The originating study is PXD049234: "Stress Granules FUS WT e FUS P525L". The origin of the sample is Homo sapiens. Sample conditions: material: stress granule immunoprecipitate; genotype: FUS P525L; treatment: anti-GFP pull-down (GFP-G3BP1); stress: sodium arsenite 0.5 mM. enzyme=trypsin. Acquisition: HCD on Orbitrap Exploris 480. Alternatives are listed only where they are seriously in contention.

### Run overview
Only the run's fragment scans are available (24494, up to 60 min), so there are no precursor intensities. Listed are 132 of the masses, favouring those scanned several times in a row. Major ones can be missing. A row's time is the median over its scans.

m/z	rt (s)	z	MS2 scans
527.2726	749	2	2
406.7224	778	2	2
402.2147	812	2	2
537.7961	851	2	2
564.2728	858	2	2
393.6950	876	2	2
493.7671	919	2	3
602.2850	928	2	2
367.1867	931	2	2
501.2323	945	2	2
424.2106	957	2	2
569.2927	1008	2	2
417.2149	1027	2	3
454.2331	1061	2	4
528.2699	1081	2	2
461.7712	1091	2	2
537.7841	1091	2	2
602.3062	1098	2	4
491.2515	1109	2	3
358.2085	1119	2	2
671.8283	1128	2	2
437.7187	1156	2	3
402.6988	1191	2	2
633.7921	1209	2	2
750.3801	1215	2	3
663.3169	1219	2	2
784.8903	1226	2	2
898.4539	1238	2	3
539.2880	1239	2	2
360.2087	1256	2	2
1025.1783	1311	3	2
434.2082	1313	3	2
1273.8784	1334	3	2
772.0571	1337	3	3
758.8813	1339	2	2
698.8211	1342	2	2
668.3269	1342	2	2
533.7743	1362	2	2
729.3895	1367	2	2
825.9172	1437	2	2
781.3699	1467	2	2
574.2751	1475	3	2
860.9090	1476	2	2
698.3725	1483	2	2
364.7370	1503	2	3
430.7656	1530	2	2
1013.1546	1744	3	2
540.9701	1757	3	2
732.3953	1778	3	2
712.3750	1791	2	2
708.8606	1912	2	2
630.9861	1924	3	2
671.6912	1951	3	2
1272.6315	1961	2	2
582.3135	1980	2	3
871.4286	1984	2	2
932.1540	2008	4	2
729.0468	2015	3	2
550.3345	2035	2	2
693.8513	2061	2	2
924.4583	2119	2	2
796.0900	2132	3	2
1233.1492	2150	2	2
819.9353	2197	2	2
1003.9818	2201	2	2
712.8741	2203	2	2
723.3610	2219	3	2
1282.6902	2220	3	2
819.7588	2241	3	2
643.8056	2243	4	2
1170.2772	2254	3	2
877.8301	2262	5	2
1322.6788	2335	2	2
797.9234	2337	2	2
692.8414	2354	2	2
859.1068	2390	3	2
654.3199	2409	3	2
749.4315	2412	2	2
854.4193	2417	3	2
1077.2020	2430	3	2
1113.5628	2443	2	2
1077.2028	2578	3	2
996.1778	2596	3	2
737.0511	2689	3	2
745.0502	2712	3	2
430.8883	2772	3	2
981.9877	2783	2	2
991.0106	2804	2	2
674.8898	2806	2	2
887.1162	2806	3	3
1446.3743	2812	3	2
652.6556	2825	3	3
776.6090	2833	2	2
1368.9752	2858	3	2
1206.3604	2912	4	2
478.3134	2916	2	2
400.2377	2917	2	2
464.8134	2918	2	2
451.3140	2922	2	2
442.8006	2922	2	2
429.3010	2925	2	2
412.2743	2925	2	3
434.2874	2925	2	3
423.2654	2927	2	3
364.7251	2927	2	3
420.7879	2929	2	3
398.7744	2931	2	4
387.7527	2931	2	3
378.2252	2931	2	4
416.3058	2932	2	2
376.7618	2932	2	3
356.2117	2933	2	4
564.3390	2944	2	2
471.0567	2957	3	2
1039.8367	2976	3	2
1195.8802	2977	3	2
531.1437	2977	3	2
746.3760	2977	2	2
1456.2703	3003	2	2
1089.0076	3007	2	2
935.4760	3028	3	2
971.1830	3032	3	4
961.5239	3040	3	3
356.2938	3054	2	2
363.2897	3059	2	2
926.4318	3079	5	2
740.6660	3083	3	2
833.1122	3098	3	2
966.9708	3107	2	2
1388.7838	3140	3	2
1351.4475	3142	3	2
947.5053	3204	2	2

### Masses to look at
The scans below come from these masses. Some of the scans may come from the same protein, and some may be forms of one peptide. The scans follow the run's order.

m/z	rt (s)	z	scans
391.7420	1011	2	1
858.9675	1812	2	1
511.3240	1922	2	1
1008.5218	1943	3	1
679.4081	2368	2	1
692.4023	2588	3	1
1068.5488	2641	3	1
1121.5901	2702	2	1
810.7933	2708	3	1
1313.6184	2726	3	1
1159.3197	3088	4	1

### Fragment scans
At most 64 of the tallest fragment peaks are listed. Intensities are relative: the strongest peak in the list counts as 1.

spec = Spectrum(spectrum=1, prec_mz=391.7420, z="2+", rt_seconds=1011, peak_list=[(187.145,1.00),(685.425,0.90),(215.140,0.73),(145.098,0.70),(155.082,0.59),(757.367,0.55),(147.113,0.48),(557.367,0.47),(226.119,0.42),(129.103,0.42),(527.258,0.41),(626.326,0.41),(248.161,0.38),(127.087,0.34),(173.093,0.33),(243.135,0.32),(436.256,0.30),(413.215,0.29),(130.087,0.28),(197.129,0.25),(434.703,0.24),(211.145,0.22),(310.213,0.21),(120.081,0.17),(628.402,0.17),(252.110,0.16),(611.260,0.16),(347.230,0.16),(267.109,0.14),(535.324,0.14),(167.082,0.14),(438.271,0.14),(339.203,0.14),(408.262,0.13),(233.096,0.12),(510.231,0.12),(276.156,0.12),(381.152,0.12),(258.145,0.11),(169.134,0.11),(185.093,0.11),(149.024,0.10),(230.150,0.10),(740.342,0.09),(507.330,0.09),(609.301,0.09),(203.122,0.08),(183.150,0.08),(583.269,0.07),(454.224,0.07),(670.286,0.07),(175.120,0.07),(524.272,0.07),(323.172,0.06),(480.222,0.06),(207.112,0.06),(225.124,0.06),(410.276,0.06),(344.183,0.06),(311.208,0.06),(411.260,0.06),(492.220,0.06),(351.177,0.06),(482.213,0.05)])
Top hit: PGAPLVTK (probable)
Assigned peaks: 127.09 a2, 129.10 y1-18, 130.09 y1-17, 147.11 y1, 155.08 b2, 226.12 b3, 230.15 y2-18, 248.16 y2, 310.21 int(PLV), 323.17 b4, 339.20 int(GAPL), 347.23 y3, 408.26 a5, 411.26 int(PLVT), 436.26 b5, 507.33 a6, 535.32 b6, 557.37 y5, 628.40 y6, 685.43 y7

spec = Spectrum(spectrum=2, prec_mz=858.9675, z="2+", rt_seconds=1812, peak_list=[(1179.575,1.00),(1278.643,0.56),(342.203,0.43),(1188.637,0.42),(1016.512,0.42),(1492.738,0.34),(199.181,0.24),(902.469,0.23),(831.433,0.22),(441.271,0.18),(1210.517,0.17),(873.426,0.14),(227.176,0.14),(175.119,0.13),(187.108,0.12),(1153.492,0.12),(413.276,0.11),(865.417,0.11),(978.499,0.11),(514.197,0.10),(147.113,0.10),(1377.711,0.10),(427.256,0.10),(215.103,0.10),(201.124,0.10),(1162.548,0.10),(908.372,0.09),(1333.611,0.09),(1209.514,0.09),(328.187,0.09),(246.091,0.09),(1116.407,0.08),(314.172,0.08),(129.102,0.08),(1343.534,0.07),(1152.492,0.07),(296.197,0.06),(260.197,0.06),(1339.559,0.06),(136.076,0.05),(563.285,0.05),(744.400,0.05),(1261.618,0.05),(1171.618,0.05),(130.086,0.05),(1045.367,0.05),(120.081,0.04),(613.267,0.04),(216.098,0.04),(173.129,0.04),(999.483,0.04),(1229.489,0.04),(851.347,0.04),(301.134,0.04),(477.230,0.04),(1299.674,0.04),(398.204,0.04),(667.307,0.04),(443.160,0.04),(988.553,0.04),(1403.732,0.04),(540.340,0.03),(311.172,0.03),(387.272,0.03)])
Top hit: LSLSQPILSQQNNFK (probable)
From: Centrosomal protein of 295 kDa (CEP295, Q9C0D2)
Assigned peaks: 120.08 Imm-F, 129.10 y1-18, 130.09 y1-17, 147.11 y1, 173.13 a2, 201.12 b2, 296.20 b3-18, 865.42 y7, 978.50 y8, 1171.62 y10-17, 1188.64 y10, 1299.67 y11-17, 1403.73 y12
Apparently also in the isolation window: DVESC(cam)HDMAALNILK (2+), giving 215.10 b2, 260.20 y2, 988.55 y9, 1045.37 b9, 1116.41 b10, 1229.49 b11, 1343.53 b12

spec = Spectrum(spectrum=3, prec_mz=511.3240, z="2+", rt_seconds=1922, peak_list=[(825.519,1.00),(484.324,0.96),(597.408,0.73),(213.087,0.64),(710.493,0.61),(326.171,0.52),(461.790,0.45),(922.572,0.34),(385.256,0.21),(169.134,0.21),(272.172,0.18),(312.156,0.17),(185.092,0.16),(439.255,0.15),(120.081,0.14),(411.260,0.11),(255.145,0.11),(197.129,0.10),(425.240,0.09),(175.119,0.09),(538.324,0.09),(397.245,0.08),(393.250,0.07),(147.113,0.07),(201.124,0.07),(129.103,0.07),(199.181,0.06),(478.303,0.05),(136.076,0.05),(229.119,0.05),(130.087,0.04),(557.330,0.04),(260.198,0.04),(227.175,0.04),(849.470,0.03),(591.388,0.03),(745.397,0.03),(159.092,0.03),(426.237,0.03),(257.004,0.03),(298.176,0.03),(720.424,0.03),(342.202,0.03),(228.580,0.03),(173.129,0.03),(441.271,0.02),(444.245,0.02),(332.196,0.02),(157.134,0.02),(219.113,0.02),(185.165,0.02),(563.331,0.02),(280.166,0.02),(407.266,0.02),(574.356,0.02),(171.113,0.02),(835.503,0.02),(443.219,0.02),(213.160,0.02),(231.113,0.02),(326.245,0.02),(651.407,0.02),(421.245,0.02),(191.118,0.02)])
Top hit: VPDLIVIPR (confident)
From: Centrosomal protein of 95 kDa (CEP95, Q96GE4)
Assigned peaks: 169.13 a2, 175.12 y1, 185.09 int(PD-28), 185.17 int(IV-28), 197.13 b2, 199.18 int(LI-28), 201.12 int(DL-28), 213.09 int(PD), 213.16 int(IV), 227.18 int(LI), 229.12 int(DL), 255.15 y2-17, 272.17 y2, 312.16 b3, 326.17 int(PDL), 326.25 int(LIV), 342.20 int(DLI), 385.26 y3, 397.25 a4, 425.24 b4, 439.26 int(PDLI), 441.27 int(DLIV), 461.79 y8(2+), 484.32 y4, 538.32 b5, 597.41 y5, 651.41 int(PDLIVI), 710.49 y6, 825.52 y7, 922.57 y8
Apparently also in the isolation window: KVESLQEEIAFLK (3+), giving 147.11 y1, 260.20 y2, 407.27 y3, 444.25 b4, 478.30 y4, 557.33 b5, 591.39 y5, 849.47 y7

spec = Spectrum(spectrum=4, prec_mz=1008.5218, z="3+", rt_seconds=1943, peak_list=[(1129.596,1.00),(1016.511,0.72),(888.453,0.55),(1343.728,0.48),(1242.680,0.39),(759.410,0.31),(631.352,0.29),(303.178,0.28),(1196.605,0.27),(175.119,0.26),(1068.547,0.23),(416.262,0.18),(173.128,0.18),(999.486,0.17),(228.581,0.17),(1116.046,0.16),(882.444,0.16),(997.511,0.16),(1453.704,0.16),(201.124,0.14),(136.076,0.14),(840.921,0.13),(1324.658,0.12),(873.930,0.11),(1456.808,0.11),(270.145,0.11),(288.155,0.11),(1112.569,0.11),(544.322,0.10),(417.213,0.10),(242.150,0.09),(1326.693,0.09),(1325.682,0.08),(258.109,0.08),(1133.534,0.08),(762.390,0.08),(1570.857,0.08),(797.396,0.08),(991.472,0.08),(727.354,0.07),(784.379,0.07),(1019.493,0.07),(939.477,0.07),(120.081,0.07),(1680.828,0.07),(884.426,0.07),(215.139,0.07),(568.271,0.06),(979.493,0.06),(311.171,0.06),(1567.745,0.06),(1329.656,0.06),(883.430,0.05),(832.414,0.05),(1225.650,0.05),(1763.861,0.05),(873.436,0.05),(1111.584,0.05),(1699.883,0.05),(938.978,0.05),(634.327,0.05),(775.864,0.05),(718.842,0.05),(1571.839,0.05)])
Top hit: SLSFPQHSLAQQENLTILQEQSQIQR (confident)
From: Centrosomal protein of 295 kDa (CEP295, Q9C0D2)
Assigned peaks: 120.08 Imm-F, 173.13 a2, 175.12 y1, 201.12 b2, 215.14 int(LT), 242.15 int(LQ), 258.11 int(QE), 270.15 b3-18, 288.16 b3, 303.18 y2, 416.26 y3, 417.21 b4-18, 544.32 y4, 631.35 y5, 634.33 int(PQHSLA), 718.84 b13-17(2+), 727.35 b13(2+), 759.41 y6, 775.86 b14-17(2+), 784.38 b14(2+), 797.40 b7, 832.41 b15-17(2+), 840.92 b15(2+), 882.44 b16-18(2+), 884.43 b8, 888.45 y7, 938.98 b17-18(2+), 939.48 b17-17(2+), 979.49 b9-18, 997.51 b9, 999.49 y8-17, 1016.51 y8, 1068.55 b10, 1111.58 y9-18, 1112.57 y9-17, 1129.60 y9, 1196.61 b11, 1225.65 y10-17, 1242.68 y10, 1324.66 b12, 1326.69 y11-17, 1343.73 y11, 1453.70 b13, 1456.81 y12, 1567.75 b14, 1570.86 y13, 1680.83 b15, 1699.88 y14, 1763.86 b16-18

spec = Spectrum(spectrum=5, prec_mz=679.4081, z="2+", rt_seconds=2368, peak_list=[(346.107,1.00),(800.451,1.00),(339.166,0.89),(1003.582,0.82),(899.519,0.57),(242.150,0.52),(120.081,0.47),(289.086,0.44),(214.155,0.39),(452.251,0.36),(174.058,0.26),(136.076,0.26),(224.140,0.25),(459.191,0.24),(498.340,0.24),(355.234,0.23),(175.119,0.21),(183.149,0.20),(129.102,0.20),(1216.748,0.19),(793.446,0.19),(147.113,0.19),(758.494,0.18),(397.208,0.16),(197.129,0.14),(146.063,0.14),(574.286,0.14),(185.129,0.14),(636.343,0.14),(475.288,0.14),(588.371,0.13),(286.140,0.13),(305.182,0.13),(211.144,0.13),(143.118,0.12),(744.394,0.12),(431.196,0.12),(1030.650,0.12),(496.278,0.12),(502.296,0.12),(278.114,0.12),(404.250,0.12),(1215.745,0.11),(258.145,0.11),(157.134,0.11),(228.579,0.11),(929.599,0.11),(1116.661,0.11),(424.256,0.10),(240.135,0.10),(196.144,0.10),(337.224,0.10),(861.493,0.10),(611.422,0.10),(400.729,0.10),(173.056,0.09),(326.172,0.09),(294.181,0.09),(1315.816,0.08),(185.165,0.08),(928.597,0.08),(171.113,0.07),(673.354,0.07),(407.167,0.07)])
Top hit: QLIPIFTDVALK (probable)
From: General transcription factor 3C polypeptide 4 (GTF3C4, Q9UKN8)
Assigned peaks: 120.08 Imm-F, 129.10 y1-18, 147.11 y1, 214.16 a2, 224.14 b2-18, 242.15 b2, 286.14 int(DVA), 337.22 b3-18, 355.23 b3, 502.30 y9(2+), 574.29 int(PIFTD), 673.35 int(PIFTDV), 793.45 y7, 1003.58 y9, 1116.66 y10
Apparently also in the isolation window: IAQPGDHVSVTGIFLPILR (3+), giving 175.12 y1, 185.13 b2, 498.34 y4, 611.42 y5, 758.49 y6, 928.60 y8, 1215.75 y11

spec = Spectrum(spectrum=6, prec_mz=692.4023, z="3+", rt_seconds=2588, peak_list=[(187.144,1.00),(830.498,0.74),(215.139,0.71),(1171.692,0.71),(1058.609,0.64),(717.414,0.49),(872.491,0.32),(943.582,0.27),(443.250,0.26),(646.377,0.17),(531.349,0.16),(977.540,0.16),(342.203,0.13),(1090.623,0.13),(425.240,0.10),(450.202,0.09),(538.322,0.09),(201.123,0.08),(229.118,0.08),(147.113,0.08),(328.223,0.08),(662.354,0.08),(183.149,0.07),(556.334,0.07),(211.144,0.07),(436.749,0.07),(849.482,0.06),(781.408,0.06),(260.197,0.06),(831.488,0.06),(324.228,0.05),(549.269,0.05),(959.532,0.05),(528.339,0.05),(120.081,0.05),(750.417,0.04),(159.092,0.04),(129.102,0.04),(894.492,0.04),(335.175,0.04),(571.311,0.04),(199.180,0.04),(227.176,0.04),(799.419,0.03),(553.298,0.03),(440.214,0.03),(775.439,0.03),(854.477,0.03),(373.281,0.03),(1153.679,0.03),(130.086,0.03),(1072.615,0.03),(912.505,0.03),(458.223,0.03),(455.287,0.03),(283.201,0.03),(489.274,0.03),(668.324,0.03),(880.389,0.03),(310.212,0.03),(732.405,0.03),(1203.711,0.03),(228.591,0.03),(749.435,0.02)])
Top hit: EVLASHLVQLIPILVN(deam)GMK (confident)
From: Transportin-2 (TNPO2, O14787)
Assigned peaks: 129.10 y1-18, 130.09 y1-17, 147.11 y1, 201.12 a2, 229.12 b2, 324.23 int(LIP), 335.18 y3, 342.20 b3, 436.75 y8(2+), 450.20 y4, 489.27 b9(2+), 538.32 int(PILVN(deam)), 549.27 y5, 662.35 y6, 732.41 b7-18, 750.42 b7, 775.44 y7, 849.48 b8, 872.49 y8, 959.53 b9-18, 977.54 b9, 1072.62 b10-18, 1090.62 b10, 1203.71 b11

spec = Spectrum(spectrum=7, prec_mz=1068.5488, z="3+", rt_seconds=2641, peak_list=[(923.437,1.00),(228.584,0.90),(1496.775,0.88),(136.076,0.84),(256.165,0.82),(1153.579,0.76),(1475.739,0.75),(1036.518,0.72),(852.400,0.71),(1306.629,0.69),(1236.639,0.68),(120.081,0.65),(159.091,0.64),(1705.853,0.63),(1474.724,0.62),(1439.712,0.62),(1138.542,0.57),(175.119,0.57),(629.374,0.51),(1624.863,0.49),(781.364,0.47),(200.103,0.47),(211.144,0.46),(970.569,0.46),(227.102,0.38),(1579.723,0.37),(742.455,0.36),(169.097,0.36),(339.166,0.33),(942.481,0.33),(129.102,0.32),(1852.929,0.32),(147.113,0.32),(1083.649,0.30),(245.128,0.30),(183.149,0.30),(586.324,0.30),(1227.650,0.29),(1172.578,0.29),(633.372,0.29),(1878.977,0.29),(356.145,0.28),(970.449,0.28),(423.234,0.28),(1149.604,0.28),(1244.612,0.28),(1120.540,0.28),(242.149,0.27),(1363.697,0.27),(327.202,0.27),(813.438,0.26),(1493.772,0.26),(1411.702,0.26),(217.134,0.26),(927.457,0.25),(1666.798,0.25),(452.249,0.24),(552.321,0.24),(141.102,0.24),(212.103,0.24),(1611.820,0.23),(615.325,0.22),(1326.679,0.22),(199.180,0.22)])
Top hit: AALAGGTTMILDHVFPDTGVSLLAAYEQWR (probable)
From: Dihydropyrimidinase-related protein 4 (DPYSL4, O14531)
Assigned peaks: 120.08 Imm-F, 136.08 Imm-Y, 159.09 Imm-W, 175.12 y1, 242.15 int(LAG), 245.13 y3(2+), 256.17 b3, 327.20 b4, 423.23 b6-18, 781.36 y5, 852.40 y6, 923.44 y7, 1036.52 y8, 1149.60 y9, 1236.64 y10, 1474.72 y27(2+), 1493.77 y13, 1705.85 y15, 1852.93 y16

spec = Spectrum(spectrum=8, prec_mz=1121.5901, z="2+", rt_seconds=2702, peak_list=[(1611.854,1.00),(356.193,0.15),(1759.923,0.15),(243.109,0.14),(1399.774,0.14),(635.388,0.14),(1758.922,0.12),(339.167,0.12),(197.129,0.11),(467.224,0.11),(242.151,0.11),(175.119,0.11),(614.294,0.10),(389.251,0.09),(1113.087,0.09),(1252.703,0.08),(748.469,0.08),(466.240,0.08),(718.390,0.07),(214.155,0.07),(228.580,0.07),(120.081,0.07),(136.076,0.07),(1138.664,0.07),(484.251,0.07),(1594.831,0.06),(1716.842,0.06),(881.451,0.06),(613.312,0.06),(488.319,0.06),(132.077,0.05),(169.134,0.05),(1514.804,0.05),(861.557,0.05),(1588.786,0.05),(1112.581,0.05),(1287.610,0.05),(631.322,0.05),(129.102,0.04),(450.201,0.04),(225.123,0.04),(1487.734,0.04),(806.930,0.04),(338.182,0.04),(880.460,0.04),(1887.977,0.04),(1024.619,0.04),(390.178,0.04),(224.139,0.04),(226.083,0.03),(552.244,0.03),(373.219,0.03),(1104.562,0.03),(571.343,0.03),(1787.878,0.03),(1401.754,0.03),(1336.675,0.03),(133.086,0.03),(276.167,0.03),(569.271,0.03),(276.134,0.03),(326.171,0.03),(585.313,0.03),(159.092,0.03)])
Top hit: QLNQFPDFNNYLIFVLTR (confident)
From: Transportin-2 (TNPO2, O14787)
Assigned peaks: 120.08 Imm-F, 136.08 Imm-Y, 175.12 y1, 214.16 a2, 224.14 b2-18, 225.12 b2-17, 242.15 b2, 243.11 int(NQ), 276.13 int(QF), 276.17 y2, 338.18 b3-18, 339.17 b3-17, 356.19 b3, 389.25 y3, 390.18 int(NQF), 466.24 b4-18, 467.22 b4-17, 484.25 b4, 488.32 y4, 613.31 b5-18, 614.29 b5-17, 631.32 b5, 635.39 y5, 748.47 y6, 861.56 y7, 1024.62 y8, 1112.58 prec-18(2+), 1113.09 prec-18(2+) iso1, 1138.66 y9, 1252.70 y10, 1399.77 y11, 1514.80 y12, 1594.83 y13-17, 1611.85 y13, 1758.92 y14, 1759.92 y14 iso1

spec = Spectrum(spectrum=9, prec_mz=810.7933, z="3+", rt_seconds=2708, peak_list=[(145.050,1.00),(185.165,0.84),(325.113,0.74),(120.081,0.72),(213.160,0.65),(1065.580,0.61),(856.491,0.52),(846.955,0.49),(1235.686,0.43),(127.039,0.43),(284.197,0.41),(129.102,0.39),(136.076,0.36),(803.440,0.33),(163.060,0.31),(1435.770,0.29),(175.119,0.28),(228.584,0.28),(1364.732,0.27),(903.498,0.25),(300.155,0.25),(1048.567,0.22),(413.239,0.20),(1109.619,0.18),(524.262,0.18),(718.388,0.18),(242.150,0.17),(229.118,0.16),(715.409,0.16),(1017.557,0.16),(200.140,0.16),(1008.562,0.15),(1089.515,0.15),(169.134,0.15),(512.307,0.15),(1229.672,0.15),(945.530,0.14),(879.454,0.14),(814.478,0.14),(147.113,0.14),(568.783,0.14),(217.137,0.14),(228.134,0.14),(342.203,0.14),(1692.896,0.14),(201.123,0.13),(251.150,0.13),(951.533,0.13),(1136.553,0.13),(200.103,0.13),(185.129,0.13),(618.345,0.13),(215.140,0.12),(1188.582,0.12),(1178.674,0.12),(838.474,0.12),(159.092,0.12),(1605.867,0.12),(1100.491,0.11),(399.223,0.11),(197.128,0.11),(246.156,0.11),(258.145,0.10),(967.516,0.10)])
Top hit: IVALDLLSGLAEGLGGHVEQLVAR (confident)
From: Transportin-2 (TNPO2, O14787)
Assigned peaks: 175.12 y1, 185.13 int(AL), 185.17 a2, 201.12 int(LS), 213.16 b2, 228.13 int(GLG), 229.12 int(LD), 242.15 int(QL), 246.16 y2, 258.15 int(LSG), 284.20 b3, 300.16 int(ALD), 342.20 int(LDL), 399.22 int(VALD), 413.24 int(ALDL), 512.31 b5, 618.35 y12(2+), 715.41 y6, 718.39 y14(2+), 803.44 y16(2+), 814.48 y7, 846.96 y17(2+), 903.50 y18(2+), 951.53 y8, 1008.56 y9, 1017.56 y20(2+), 1048.57 y10-17, 1065.58 y10, 1109.62 y22(2+), 1178.67 y11, 1235.69 y12, 1364.73 y13, 1435.77 y14, 1605.87 y16, 1692.90 y17

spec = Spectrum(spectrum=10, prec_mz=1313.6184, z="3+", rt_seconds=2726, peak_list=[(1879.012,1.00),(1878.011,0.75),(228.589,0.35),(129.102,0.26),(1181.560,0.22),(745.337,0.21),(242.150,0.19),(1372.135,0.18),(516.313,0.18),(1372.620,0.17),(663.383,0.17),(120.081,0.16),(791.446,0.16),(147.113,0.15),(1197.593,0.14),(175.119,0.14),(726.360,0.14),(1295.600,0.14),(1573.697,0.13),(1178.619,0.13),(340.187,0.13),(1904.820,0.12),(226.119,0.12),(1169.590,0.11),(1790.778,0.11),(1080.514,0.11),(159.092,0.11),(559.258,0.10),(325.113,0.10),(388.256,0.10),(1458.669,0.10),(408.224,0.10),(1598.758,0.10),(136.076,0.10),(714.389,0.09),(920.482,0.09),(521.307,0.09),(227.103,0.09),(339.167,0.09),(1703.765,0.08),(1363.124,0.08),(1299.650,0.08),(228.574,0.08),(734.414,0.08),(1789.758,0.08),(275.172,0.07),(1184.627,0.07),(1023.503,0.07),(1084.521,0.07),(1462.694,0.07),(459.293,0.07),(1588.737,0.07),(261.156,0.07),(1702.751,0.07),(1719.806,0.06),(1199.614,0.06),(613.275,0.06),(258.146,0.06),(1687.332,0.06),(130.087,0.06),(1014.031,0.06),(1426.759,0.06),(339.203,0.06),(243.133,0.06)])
Top hit: GELQMWPELLPQLC(cam)NLLNSEDYNTC(cam)EGAFGALQK (confident)
From: Transportin-2 (TNPO2, O14787)
Assigned peaks: 120.08 Imm-F, 129.10 y1-18, 130.09 y1-17, 136.08 Imm-Y, 147.11 y1, 159.09 Imm-W, 242.15 int(GAL), 258.15 y2-17, 275.17 y2, 339.20 int(LPQ), 340.19 int(PEL), 388.26 y3, 459.29 y4, 516.31 y5, 559.26 b5, 613.28 int(PQLC(cam)N), 663.38 y6, 726.36 int(PQLC(cam)NL), 734.41 y7, 745.34 b6, 791.45 y8, 920.48 y9, 1080.51 y10, 1084.52 b9, 1181.56 y11, 1197.59 b10, 1295.60 y12, 1363.12 y24-17(2+), 1458.67 y13, 1573.70 y14, 1588.74 y28-18(2+), 1702.75 y15, 1703.77 y15 iso1, 1789.76 y16

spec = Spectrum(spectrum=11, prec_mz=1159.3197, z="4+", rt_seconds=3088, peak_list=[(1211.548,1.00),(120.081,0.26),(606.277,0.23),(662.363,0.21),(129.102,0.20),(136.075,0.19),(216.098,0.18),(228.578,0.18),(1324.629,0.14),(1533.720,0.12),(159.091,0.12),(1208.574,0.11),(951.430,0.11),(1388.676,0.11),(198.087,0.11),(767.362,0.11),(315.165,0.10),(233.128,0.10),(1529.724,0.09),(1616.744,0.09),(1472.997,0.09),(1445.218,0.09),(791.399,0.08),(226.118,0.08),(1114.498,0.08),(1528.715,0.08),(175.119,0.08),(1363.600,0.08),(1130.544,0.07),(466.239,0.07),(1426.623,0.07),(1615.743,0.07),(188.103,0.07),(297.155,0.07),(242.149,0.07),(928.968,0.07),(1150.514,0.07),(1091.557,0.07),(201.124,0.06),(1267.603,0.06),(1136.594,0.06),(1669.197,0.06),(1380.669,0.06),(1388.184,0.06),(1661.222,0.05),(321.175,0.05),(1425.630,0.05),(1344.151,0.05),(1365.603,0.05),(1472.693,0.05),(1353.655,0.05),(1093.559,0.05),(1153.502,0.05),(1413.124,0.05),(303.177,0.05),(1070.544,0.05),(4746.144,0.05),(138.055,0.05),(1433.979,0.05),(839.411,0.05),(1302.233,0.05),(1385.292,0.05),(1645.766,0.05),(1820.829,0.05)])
Top hit: WNELKDEDKDLFPLLEC(cam)LSSVATALQSGFLPYC(cam)EPVYQR isolated at M+3 (probable)
From: Transportin-2 (TNPO2, O14787)
Assigned peaks: 120.08 Imm-F, 136.08 Imm-Y, 159.09 Imm-W, 175.12 y1, 188.10 int(QS-28), 198.09 int(QS-18), 201.12 int(LS), 216.10 int(QS), 242.15 int(LQ), 303.18 y2, 466.24 y3, 606.28 y9(2+), 662.36 y5, 767.36 b12(2+), 791.40 y6, 928.97 b15(2+), 951.43 y7, 1114.50 y8, 1208.57 b20-17(2+), 1211.55 y9, 1324.63 y10, 1344.15 b23-17(2+), 1388.18 b24(2+), 1388.68 b24(2+) iso1, 1528.72 y12, 1529.72 y12 iso1, 1533.72 b12, 1615.74 y13, 1616.74 y13 iso1

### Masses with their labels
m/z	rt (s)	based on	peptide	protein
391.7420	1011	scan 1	PGAPLVTK	-
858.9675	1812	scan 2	LSLSQPILSQQNNFK	CEP295
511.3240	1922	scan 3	VPDLIVIPR	CEP95
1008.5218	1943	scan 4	SLSFPQHSLAQQENLTILQEQSQIQR	CEP295
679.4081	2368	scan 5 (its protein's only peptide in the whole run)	QLIPIFTDVALK	GTF3C4 (rests on one peptide)
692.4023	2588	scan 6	EVLASHLVQLIPILVN(deam)GMK	TNPO2
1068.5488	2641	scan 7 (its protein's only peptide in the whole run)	AALAGGTTMILDHVFPDTGVSLLAAYEQWR	DPYSL4 (rests on one peptide)
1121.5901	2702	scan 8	QLNQFPDFNNYLIFVLTR	TNPO2
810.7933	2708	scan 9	IVALDLLSGLAEGLGGHVEQLVAR	TNPO2
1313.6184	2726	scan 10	GELQMWPELLPQLC(cam)NLLNSEDYNTC(cam)EGAFGALQK	TNPO2
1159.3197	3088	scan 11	WNELKDEDKDLFPLLEC(cam)LSSVATALQSGFLPYC(cam)EPVYQR isolated at M+3	TNPO2

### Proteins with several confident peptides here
- Scans 2 and 4: 2 peptides of Centrosomal protein of 295 kDa (CEP295, Q9C0D2). These scans cover residues 937-951 and 1149-1174 of its 2601 residues.
- Scans 6, 8, 9, 10 and 11: 5 peptides of Transportin-2 (TNPO2, O14787). These scans cover residues 37-54, 119-152, 289-307, 570-608 and 639-662 of its 897 residues.